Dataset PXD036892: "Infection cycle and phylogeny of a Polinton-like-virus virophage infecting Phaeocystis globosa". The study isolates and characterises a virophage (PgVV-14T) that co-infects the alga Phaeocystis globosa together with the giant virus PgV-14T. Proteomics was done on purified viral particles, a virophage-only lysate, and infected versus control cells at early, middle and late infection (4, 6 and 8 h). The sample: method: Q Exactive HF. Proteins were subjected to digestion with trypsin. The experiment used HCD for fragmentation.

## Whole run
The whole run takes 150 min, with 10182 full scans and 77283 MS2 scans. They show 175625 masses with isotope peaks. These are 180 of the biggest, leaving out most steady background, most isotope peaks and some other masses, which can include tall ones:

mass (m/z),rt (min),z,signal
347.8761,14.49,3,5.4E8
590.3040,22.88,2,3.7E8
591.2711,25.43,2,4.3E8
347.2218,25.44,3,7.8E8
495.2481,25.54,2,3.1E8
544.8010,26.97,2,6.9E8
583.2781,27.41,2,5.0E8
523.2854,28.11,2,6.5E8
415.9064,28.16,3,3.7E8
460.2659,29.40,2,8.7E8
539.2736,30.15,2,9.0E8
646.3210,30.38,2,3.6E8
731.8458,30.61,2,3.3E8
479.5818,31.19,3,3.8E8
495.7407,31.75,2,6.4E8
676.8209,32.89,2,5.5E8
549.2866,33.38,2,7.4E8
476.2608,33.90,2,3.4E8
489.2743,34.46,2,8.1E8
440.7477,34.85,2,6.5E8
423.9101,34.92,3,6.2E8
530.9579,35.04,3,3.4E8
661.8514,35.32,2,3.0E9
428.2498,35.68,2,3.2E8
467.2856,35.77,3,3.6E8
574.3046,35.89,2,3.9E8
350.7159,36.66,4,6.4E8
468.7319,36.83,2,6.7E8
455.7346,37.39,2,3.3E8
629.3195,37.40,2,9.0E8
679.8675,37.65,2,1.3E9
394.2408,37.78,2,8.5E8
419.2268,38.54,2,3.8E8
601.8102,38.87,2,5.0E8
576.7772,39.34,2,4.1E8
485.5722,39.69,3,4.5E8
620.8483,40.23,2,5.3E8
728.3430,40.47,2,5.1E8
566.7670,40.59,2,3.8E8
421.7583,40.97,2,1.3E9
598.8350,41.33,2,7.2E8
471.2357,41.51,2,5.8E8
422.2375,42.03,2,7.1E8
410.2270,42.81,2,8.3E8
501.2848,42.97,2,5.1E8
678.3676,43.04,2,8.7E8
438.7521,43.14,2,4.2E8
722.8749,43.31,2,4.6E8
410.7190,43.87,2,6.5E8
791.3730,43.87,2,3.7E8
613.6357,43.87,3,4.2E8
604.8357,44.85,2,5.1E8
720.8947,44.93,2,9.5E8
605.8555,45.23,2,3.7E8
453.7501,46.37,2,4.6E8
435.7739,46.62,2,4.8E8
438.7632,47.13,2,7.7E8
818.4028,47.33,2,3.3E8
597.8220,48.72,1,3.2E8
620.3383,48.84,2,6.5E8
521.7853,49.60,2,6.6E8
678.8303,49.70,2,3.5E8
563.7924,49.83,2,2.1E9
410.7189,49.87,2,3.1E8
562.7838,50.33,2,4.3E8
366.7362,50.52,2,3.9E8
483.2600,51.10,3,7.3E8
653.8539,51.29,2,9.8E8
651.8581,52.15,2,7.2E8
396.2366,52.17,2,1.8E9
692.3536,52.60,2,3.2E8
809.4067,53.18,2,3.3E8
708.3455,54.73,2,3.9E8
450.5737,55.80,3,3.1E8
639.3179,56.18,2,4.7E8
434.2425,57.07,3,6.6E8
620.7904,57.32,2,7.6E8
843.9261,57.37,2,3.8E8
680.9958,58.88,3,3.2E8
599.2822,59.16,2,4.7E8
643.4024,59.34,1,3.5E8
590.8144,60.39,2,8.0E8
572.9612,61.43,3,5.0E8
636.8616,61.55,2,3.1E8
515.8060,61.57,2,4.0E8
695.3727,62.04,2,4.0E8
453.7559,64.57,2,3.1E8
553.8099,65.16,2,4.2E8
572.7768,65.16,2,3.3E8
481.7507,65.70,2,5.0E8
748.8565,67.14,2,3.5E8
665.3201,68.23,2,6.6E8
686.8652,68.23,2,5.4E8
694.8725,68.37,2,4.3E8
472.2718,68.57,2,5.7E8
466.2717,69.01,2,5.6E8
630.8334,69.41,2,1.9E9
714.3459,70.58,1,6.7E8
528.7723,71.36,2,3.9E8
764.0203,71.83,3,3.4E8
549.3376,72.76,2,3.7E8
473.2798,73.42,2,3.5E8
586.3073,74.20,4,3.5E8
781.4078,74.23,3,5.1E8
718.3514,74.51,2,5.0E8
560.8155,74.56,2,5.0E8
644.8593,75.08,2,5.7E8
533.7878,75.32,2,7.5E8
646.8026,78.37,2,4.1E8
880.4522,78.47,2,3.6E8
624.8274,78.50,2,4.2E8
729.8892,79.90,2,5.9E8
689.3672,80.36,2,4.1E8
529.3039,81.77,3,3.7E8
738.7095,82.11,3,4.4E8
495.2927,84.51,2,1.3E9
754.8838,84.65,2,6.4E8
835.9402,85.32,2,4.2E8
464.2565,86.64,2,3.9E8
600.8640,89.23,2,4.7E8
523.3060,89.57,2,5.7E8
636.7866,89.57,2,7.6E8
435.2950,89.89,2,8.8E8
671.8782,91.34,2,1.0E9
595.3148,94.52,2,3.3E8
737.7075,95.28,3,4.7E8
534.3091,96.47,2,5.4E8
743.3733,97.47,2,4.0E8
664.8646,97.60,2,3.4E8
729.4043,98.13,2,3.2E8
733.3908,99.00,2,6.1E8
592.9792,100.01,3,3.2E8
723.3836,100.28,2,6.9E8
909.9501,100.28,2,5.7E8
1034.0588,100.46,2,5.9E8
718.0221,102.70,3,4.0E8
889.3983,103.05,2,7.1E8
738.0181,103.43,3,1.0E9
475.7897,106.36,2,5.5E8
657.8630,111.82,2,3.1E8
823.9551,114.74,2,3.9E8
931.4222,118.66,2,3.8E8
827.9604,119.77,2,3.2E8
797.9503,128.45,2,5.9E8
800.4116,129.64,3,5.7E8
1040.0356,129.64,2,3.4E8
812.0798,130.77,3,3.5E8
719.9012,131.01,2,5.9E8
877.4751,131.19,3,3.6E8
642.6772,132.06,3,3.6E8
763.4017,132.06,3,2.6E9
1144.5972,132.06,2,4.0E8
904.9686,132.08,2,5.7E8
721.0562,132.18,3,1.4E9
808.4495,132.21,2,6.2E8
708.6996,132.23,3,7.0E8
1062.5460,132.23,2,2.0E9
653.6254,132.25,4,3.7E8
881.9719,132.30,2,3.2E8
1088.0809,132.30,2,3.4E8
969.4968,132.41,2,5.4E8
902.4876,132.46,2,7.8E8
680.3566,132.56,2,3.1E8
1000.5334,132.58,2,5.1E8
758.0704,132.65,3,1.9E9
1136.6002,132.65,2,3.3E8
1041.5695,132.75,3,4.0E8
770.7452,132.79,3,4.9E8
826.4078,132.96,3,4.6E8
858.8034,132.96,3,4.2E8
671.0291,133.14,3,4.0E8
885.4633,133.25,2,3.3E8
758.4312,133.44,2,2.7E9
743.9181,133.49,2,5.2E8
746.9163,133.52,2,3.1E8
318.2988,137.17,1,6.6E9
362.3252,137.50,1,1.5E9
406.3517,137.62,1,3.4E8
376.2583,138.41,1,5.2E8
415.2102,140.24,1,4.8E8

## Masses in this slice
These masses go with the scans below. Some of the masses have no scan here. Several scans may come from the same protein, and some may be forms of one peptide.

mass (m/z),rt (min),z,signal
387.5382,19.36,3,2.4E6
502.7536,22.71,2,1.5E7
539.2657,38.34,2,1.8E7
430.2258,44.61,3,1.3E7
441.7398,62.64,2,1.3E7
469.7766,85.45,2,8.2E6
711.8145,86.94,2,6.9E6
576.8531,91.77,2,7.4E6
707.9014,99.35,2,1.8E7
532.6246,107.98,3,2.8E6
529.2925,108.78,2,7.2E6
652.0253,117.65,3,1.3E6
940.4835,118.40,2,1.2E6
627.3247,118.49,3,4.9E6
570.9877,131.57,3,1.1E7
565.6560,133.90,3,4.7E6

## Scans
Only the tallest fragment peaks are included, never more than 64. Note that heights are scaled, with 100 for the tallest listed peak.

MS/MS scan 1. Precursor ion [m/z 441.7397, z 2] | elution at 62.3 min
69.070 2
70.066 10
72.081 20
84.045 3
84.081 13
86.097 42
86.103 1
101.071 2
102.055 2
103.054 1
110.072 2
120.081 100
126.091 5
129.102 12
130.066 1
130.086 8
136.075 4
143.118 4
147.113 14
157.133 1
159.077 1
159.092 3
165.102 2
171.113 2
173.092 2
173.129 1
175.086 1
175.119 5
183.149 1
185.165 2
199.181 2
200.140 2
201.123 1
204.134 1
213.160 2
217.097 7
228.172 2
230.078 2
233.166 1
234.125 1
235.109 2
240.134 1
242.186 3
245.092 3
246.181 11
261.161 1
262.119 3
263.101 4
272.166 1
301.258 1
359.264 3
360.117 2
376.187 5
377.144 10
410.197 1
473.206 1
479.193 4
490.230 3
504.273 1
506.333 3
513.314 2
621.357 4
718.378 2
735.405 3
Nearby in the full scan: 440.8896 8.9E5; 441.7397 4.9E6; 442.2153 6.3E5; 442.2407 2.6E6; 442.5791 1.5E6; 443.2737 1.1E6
Matched peaks:
147.113 → y1 +K
246.181 → y2 +V
359.264 → y3 +I
506.333 → y4 +F
621.357 → y5 +D
735.405 → y6 +N
262.119 → b2 +FN
377.144 → b3 +D
129.102 → y1-H2O
130.086 → y1-NH3
228.172 → y2-H2O
718.378 → y6-NH3
245.092 → b2-NH3
360.117 → b3-NH3
234.125 → a2
185.165 → internal IV-CO
213.160 → internal IV
230.078 → internal ND
233.166 → internal FI-CO
235.109 → internal DF-CO
261.161 → internal FI
263.101 → internal DF
376.187 → internal DFI
490.230 → internal NDFI
72.081 → immonium V
84.081 → immonium K-NH3
86.097 → immonium L/I
120.081 → immonium F
Interpretation: FNDFIVK
Assignment confidence: high

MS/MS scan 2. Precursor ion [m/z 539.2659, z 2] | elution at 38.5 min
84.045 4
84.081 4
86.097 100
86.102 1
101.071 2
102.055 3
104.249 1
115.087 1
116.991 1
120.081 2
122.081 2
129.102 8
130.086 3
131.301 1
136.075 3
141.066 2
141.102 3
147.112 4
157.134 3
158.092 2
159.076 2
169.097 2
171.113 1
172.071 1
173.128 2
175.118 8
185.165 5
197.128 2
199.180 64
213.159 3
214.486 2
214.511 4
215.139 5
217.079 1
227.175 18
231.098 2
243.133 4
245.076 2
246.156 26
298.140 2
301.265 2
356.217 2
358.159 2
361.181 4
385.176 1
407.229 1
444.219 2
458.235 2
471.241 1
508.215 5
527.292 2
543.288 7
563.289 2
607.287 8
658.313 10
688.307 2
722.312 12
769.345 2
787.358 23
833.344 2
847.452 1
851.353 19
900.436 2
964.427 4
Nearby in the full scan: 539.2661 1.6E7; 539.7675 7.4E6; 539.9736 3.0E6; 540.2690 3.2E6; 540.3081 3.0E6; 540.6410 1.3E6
Matched peaks:
175.118 → y1 +R
246.156 → y2 +A
361.181 → y3 +D
508.215 → y4 +M(+15.99)
607.287 → y5 +V
722.312 → y6 +D
851.353 → y7 +E
964.427 → y8 +L
227.175 → b2 +LL
356.217 → b3 +E
471.241 → b4 +D
158.092 → y1-NH3
444.219 → y4-CH4SO
543.288 → y5-CH4SO
658.313 → y6-CH4SO
787.358 → y7-CH4SO
833.344 → y7-H2O
900.436 → y8-CH4SO
199.180 → a2
215.139 → internal LE-CO
217.079 → internal ED-CO
243.133 → internal LE
245.076 → internal ED
358.159 → internal LED
84.045 → immonium E-H2O
86.097 → immonium L/I
102.055 → immonium E
Interpretation: LLEDVM(+15.99)DAR
Assignment confidence: high

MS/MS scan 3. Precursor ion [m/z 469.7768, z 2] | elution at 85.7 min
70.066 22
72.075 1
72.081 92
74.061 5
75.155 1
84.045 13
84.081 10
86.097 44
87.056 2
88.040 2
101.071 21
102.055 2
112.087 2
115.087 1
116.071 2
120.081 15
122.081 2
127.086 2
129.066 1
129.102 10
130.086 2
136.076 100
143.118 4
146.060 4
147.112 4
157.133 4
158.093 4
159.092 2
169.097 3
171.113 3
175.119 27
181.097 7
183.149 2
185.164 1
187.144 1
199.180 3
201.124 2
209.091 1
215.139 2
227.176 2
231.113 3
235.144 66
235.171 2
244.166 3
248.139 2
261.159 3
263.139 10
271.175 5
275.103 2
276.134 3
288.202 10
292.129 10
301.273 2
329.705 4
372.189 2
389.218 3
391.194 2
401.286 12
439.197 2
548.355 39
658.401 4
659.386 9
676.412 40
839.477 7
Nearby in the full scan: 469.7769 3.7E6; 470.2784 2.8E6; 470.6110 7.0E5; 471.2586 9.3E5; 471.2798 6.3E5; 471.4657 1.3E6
Matched peaks:
175.119 → y1 +R
288.202 → y2 +L
401.286 → y3 +L
548.355 → y4 +F
676.412 → y5 +Q
839.477 → y6 +Y
263.139 → b2 +VY
391.194 → b3 +Q
158.093 → y1-NH3
271.175 → y2-NH3
659.386 → y5-NH3
235.144 → a2
199.180 → internal LL-CO
227.176 → internal LL
248.139 → internal QF-CO
261.159 → internal FL
276.134 → internal QF
292.129 → internal YQ
389.218 → internal QFL
439.197 → internal YQF
72.081 → immonium V
84.045 → immonium Q-NH3
86.097 → immonium L/I
101.071 → immonium Q
112.087 → immonium R-NH3
120.081 → immonium F
136.076 → immonium Y
Interpretation: VYQFLLR
Assignment confidence: high

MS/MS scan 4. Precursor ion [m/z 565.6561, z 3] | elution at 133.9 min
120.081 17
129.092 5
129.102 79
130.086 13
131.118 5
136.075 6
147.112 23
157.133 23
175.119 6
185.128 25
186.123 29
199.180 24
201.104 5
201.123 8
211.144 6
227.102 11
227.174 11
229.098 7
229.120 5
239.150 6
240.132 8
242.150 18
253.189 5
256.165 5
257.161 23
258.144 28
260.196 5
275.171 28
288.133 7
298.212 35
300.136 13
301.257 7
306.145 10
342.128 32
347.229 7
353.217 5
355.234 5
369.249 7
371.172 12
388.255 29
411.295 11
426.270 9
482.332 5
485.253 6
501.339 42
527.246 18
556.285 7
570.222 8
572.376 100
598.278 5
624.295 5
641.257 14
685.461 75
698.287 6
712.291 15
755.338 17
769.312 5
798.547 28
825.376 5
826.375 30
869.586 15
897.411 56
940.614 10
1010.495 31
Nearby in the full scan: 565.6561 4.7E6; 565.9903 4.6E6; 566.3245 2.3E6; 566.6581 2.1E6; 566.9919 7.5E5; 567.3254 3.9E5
Matched peaks: none made
Interpretation: no confident match

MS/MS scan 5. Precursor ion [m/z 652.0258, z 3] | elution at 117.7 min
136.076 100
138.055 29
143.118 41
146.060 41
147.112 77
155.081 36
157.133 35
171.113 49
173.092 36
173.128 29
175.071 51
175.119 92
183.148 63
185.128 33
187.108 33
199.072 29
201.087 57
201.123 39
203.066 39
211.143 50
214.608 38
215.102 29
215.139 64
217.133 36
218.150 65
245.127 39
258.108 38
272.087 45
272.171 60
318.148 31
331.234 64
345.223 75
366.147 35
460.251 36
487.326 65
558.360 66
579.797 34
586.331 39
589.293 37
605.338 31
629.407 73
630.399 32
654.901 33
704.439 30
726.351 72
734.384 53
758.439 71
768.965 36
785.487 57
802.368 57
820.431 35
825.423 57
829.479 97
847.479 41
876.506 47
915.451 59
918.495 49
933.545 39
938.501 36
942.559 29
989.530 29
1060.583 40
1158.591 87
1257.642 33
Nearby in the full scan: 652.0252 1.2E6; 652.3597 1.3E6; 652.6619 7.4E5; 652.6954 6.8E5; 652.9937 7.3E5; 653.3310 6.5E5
Matched peaks: none made
Interpretation: no confident match

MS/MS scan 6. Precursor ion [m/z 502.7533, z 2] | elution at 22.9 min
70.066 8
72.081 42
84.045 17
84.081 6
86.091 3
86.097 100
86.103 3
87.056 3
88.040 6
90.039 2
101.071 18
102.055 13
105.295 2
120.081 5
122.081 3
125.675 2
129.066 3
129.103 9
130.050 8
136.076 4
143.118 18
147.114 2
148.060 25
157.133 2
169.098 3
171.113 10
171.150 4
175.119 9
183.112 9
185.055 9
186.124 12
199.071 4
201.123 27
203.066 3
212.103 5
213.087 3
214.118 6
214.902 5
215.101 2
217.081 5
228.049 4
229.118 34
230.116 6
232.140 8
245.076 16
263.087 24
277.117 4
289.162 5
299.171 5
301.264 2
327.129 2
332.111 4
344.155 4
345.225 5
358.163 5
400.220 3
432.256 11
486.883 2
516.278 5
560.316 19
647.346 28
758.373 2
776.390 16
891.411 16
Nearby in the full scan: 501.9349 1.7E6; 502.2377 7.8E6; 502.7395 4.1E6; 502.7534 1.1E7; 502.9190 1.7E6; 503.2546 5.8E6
Matched peaks:
175.119 → y1 +R
232.140 → y2 +G
345.225 → y3 +I
432.256 → y4 +S
560.316 → y6 +GA
647.346 → y7 +S
776.390 → y8 +E
891.411 → y9 +D
229.118 → b2 +ID
358.163 → b3 +E
758.373 → y8-H2O
201.123 → a2
101.071 → internal GA-CO
129.066 → internal GA
143.118 → internal IG-CO
171.113 → internal IG
199.071 → internal ES-H2O
217.081 → internal ES
245.076 → internal DE
332.111 → internal DES
84.045 → immonium E-H2O
86.097 → immonium L/I
88.040 → immonium D
102.055 → immonium E
Interpretation: IDESGASIGR
Assignment confidence: high

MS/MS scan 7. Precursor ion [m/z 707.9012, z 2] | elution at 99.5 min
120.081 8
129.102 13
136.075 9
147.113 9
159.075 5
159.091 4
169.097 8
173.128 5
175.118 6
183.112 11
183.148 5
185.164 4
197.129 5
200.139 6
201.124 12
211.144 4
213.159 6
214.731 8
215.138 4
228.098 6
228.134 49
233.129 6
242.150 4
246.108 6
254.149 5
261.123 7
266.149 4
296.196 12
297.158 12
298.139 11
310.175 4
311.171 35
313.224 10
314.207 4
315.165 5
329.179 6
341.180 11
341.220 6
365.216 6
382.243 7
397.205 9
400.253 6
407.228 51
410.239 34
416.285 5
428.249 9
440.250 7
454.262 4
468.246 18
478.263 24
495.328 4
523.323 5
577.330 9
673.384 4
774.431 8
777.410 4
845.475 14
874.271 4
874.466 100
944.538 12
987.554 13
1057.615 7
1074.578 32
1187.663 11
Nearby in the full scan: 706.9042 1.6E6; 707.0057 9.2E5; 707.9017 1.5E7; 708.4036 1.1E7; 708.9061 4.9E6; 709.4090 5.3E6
Matched peaks:
147.113 → y1 +K
310.175 → y2 +Y
407.228 → y3 +P
478.263 → y4 +A
577.330 → y5 +V
777.410 → y7 +AE
874.466 → y8 +P
987.554 → y9 +L
1074.578 → y10 +S
1187.663 → y11 +L
228.134 → b3 +AGV
341.220 → b4 +L
428.249 → b5 +S
129.102 → y1-H2O
410.239 → b5-H2O
523.323 → b6-H2O
200.139 → a3
313.224 → a4
400.253 → a5
169.097 → internal PA
173.128 → internal LS-CO
183.112 → internal LS-H2O
183.148 → internal LP-CO
185.164 → internal VL-CO
201.124 → internal LS
211.144 → internal LP
213.159 → internal VL
233.129 → internal PY-CO
261.123 → internal PY
296.196 → internal LSL-H2O
298.139 → internal PAE
314.207 → internal LSL
397.205 → internal PAEV
468.246 → internal PAEVA
136.075 → immonium Y
Interpretation: AGVLSLPAEVAPYK
Assignment confidence: high

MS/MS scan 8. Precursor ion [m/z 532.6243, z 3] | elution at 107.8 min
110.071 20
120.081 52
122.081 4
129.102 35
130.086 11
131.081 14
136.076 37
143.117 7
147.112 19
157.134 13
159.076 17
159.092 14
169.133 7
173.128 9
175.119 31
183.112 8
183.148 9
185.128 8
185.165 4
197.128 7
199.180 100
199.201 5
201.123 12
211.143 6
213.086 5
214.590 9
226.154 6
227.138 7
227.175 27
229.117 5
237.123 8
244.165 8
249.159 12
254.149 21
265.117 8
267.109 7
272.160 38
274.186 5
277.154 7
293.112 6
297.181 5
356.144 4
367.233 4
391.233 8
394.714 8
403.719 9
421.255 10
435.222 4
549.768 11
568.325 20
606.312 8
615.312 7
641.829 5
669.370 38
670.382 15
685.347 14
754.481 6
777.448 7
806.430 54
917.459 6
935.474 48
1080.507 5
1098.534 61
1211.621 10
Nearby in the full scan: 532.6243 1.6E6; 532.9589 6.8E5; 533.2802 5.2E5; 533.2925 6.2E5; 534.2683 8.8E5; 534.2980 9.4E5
Matched peaks:
175.119 → y1 +R
274.186 → y2 +V
421.255 → y3 +F
568.325 → y4 +F
669.370 → y5 +T
806.430 → y6 +H
403.719 → y6++
935.474 → y7 +E
1098.534 → y8 +Y
549.768 → y8++
1211.621 → y9 +I
606.312 → y9++
641.829 → y10++ +A
685.347 → y11++ +S
227.175 → b2 +IL
394.714 → y6-H2O++
917.459 → y7-H2O
367.233 → b4-H2O
199.180 → a2
131.081 → internal SA-CO
157.134 → internal AI-CO
159.076 → internal SA
173.128 → internal LS-CO
183.112 → internal LS-H2O
185.128 → internal AI
201.123 → internal LS
249.159 → internal IY-CO
254.149 → internal LSA-H2O
265.117 → internal YE-CO
267.109 → internal EH
272.160 → internal LSA
277.154 → internal IY
293.112 → internal YE
435.222 → internal SAIY
110.071 → immonium H
120.081 → immonium F
136.076 → immonium Y
Interpretation: ILSAIYEHTFFVR
Assignment confidence: high

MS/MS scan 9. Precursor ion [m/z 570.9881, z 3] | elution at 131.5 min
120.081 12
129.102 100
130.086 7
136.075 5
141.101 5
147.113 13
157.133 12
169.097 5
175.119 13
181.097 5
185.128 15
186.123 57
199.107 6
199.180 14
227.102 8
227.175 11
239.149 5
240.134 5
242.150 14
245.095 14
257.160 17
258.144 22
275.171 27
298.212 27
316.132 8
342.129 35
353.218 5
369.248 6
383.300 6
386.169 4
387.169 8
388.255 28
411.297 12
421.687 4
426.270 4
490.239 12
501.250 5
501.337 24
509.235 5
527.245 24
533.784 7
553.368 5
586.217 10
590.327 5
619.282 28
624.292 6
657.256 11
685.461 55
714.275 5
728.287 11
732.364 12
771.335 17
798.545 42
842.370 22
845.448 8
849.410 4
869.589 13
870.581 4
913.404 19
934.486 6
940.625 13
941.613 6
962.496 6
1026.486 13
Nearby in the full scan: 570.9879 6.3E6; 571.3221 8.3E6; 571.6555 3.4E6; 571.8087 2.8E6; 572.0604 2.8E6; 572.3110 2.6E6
Matched peaks: none made
Interpretation: unknown

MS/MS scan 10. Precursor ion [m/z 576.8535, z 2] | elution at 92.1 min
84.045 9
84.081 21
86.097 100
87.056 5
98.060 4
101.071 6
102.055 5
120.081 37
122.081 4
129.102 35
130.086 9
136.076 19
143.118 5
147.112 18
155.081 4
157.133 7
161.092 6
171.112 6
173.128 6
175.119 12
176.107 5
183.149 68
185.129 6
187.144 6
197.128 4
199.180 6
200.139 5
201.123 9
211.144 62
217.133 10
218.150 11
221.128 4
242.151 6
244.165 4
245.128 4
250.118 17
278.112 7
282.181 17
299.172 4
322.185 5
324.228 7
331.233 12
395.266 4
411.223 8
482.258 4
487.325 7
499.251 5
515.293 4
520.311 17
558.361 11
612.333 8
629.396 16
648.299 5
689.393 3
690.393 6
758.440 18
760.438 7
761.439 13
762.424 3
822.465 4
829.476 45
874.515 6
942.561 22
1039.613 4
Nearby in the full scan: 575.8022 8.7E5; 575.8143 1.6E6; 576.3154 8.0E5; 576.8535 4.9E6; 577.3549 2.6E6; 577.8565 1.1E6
Matched peaks:
147.112 → y1 +K
218.150 → y2 +A
331.233 → y3 +L
487.325 → y5 +GV
558.361 → y6 +A
629.396 → y7 +A
758.440 → y8 +E
829.476 → y9 +A
942.561 → y10 +L
1039.613 → y11 +P
520.311 → y11++
211.144 → b2 +LP
324.228 → b3 +L
395.266 → b4 +A
822.465 → b9
129.102 → y1-H2O
130.086 → y1-NH3
200.139 → y2-H2O
201.123 → y2-NH3
183.149 → a2
157.133 → internal LA-CO
185.129 → internal LA
282.181 → internal PLA
299.172 → internal AAGV
411.223 → internal PLAE
482.258 → internal PLAEA
84.045 → immonium E-H2O
84.081 → immonium K-NH3
86.097 → immonium L/I
102.055 → immonium E
Interpretation: LPLAEAAGVLAK
Assignment confidence: high

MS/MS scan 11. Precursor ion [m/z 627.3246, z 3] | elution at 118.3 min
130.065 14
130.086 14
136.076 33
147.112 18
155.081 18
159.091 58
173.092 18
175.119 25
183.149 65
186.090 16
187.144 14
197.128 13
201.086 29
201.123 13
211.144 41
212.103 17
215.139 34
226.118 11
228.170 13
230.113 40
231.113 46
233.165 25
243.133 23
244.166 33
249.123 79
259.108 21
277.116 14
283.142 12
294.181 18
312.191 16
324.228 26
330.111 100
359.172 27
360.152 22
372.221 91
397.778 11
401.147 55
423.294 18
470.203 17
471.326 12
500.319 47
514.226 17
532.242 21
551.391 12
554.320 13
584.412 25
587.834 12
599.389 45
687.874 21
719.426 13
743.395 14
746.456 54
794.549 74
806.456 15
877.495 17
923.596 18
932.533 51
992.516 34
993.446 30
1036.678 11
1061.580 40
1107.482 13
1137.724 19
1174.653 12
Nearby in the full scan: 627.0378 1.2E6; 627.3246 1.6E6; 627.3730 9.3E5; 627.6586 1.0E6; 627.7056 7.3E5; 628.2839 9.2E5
Matched peaks:
147.112 → y1 +K
372.221 → y4 +PGA
500.319 → y5 +K
599.389 → y6 +V
746.456 → y7 +F
932.533 → y8 +W
1061.580 → y9 +E
1174.653 → y10 +I
587.834 → y10++
687.874 → y12++ +AE
277.116 → b2 +EF
130.086 → y1-NH3
201.123 → y2-NH3
743.395 → y13-NH3++
259.108 → b2-H2O
360.152 → b3-H2O
249.123 → a2
226.118 → internal PGA
159.091 → immonium W
Interpretation: EFTQAEIEWFVKPGAK
Assignment confidence: high

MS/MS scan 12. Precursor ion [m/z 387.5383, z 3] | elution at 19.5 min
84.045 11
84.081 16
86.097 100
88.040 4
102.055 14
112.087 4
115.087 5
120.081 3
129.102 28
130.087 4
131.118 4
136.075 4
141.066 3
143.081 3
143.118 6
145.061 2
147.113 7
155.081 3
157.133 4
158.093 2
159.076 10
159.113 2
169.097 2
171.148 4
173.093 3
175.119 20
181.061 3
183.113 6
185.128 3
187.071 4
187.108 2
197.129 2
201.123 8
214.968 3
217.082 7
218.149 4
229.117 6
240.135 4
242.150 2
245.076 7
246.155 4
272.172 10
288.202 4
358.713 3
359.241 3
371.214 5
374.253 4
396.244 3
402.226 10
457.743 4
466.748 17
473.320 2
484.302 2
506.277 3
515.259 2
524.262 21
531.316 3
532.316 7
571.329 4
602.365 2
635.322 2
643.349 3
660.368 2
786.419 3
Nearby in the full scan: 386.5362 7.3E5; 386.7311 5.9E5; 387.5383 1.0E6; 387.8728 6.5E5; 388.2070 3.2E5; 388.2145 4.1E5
Matched peaks:
175.119 → y1 +R
358.713 → y7++
402.226 → y8++ +S
466.748 → y9++ +E
524.262 → y10++ +D
229.117 → b2 +ID
158.093 → y1-NH3
371.214 → y3-NH3
484.302 → y4-NH3
571.329 → y5-NH3
786.419 → y8-NH3
457.743 → y9-H2O++
515.259 → y10-H2O++
201.123 → a2
141.066 → internal AS-H2O
145.061 → internal SG
159.076 → internal AS
217.082 → internal ES
245.076 → internal DE
84.045 → immonium E-H2O
86.097 → immonium L/I
88.040 → immonium D
102.055 → immonium E
112.087 → immonium R-NH3
Interpretation: IDESGASIGRR
Assignment confidence: fairly high

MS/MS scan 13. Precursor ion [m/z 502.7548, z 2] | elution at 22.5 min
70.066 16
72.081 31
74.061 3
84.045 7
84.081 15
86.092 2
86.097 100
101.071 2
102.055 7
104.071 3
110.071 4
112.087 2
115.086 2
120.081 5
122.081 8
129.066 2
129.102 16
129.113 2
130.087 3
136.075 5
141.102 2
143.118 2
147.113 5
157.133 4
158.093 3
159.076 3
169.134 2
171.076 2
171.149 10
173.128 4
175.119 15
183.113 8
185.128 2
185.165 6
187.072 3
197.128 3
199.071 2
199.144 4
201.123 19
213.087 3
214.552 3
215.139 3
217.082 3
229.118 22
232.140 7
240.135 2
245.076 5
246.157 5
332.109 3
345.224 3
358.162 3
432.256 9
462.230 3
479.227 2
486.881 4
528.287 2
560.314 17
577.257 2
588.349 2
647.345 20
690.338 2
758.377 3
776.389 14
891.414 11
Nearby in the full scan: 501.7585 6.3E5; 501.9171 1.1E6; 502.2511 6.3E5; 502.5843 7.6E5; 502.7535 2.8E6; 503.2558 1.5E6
The same precursor as scan 6 and at about the same time. Shared peaks include scan 6's y1, y2, y3, y4, y6, y7, y8 and y9.
Matched peaks:
175.119 → y1 +R
232.140 → y2 +G
345.224 → y3 +I
432.256 → y4 +S
560.314 → y6 +GA
647.345 → y7 +S
776.389 → y8 +E
891.414 → y9 +D
229.118 → b2 +ID
358.162 → b3 +E
158.093 → y1-NH3
758.377 → y8-H2O
201.123 → a2
101.071 → internal GA-CO
129.066 → internal GA
159.076 → internal AS
199.071 → internal ES-H2O
217.082 → internal ES
245.076 → internal DE
332.109 → internal DES
84.045 → immonium E-H2O
86.097 → immonium L/I
102.055 → immonium E
112.087 → immonium R-NH3
129.113 → immonium R
Interpretation: IDESGASIGR
Assignment confidence: high

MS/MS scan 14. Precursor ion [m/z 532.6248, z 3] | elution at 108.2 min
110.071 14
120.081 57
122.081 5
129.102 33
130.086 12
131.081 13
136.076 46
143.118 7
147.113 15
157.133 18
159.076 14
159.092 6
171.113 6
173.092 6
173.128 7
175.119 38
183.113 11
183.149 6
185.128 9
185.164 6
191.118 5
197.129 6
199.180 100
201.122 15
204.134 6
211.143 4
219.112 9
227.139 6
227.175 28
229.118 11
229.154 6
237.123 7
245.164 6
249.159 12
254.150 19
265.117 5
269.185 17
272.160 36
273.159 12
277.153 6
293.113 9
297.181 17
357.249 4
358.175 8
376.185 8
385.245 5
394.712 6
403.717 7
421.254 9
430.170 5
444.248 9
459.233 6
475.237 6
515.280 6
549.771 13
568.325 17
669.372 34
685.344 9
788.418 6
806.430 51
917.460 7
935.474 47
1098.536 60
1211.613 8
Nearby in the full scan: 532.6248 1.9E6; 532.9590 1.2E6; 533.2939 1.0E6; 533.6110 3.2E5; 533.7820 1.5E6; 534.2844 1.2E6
The same precursor as scan 8 and at about the same time. The peaks in common include that scan's y5, y6, y6++, y7, y8, y8++, y9 and y11++.
Matched peaks:
175.119 → y1 +R
421.254 → y3 +FV
568.325 → y4 +F
669.372 → y5 +T
806.430 → y6 +H
403.717 → y6++
935.474 → y7 +E
1098.536 → y8 +Y
549.771 → y8++
1211.613 → y9 +I
685.344 → y11++ +SA
227.175 → b2 +IL
385.245 → b4 +SA
788.418 → y6-H2O
394.712 → y6-H2O++
917.460 → y7-H2O
459.233 → y7-H2O++
199.180 → a2
357.249 → a4
131.081 → internal SA-CO
157.133 → internal AI-CO
159.076 → internal SA
173.128 → internal LS-CO
183.113 → internal LS-H2O
185.128 → internal AI
201.122 → internal LS
249.159 → internal IY-CO
254.150 → internal LSA-H2O
265.117 → internal YE-CO
272.160 → internal LSA
277.153 → internal IY
293.113 → internal YE
430.170 → internal YEH
110.071 → immonium H
120.081 → immonium F
136.076 → immonium Y
Interpretation: ILSAIYEHTFFVR
Assignment confidence: high

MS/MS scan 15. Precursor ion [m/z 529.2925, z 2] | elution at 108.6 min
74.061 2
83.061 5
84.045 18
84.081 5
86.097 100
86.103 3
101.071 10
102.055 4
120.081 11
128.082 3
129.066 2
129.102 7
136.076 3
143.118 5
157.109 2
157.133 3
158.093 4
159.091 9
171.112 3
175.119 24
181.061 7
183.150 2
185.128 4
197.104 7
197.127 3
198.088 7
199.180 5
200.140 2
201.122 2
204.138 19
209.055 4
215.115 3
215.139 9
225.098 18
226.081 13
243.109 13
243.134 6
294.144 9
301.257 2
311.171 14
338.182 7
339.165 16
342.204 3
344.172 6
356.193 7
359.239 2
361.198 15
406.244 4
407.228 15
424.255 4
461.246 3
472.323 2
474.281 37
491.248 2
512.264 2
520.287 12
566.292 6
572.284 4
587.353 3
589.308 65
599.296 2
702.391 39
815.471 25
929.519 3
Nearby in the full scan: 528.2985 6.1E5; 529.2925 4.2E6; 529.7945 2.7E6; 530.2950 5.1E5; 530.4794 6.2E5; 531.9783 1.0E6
Matched peaks:
175.119 → y1 +R
361.198 → y2 +W
474.281 → y3 +L
589.308 → y4 +D
702.391 → y5 +I
815.471 → y6 +L
929.519 → y7 +N
243.109 → b2 +QN
356.193 → b3 +L
157.109 → y1-H2O
158.093 → y1-NH3
344.172 → y2-NH3
572.284 → y4-NH3
225.098 → b2-H2O
226.081 → b2-NH3
338.182 → b3-H2O
339.165 → b3-NH3
566.292 → b5-H2O
101.071 → a1
215.115 → a2
520.287 → prec-H2O++
342.204 → internal LID
84.045 → immonium Q-NH3
86.097 → immonium L/I
159.091 → immonium W
Interpretation: QNLIDLWR
Assignment confidence: high

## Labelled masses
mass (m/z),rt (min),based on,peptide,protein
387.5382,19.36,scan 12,IDESGASIGRR,glycine--tRNA ligase (A0A7S0HU55)
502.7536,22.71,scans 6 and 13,IDESGASIGR,glycine--tRNA ligase (A0A7S0HU55)
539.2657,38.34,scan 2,LLEDVM(+15.99)DAR,glycine--tRNA ligase (A0A7S0HU55)
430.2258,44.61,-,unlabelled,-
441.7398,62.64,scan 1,FNDFIVK,glycine--tRNA ligase (A0A7S0HU55)
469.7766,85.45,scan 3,VYQFLLR,glycine--tRNA ligase (A0A7S0HU55)
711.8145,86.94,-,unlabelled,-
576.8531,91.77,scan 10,LPLAEAAGVLAK,glycine--tRNA ligase (A0A7S0HU55)
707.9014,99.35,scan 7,AGVLSLPAEVAPYK,glycine--tRNA ligase (A0A7S0HU55)
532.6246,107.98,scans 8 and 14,ILSAIYEHTFFVR,glycine--tRNA ligase (A0A7S0HU55)
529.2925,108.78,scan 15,QNLIDLWR,glycine--tRNA ligase (A0A7S0HU55)
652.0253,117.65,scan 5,unlabelled,-
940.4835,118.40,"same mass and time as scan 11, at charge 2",EFTQAEIEWFVKPGAK,glycine--tRNA ligase (A0A7S0HU55)
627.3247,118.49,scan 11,EFTQAEIEWFVKPGAK,glycine--tRNA ligase (A0A7S0HU55)
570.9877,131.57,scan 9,unlabelled,-
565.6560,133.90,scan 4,unlabelled,-

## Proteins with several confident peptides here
- Scans 1, 2, 3, 6, 7, 8, 10, 11, 12, 13, 14 and 15: 10 peptides of glycine--tRNA ligase (PANT1444_LOCUS16944, A0A7S0HU55, Phaeocystis antarctica). These scans cover residues 66-73, 105-111, 125-133, 253-268, 321-327, 494-506, 528-541, 577-587 and 633-644 of its 712 residues.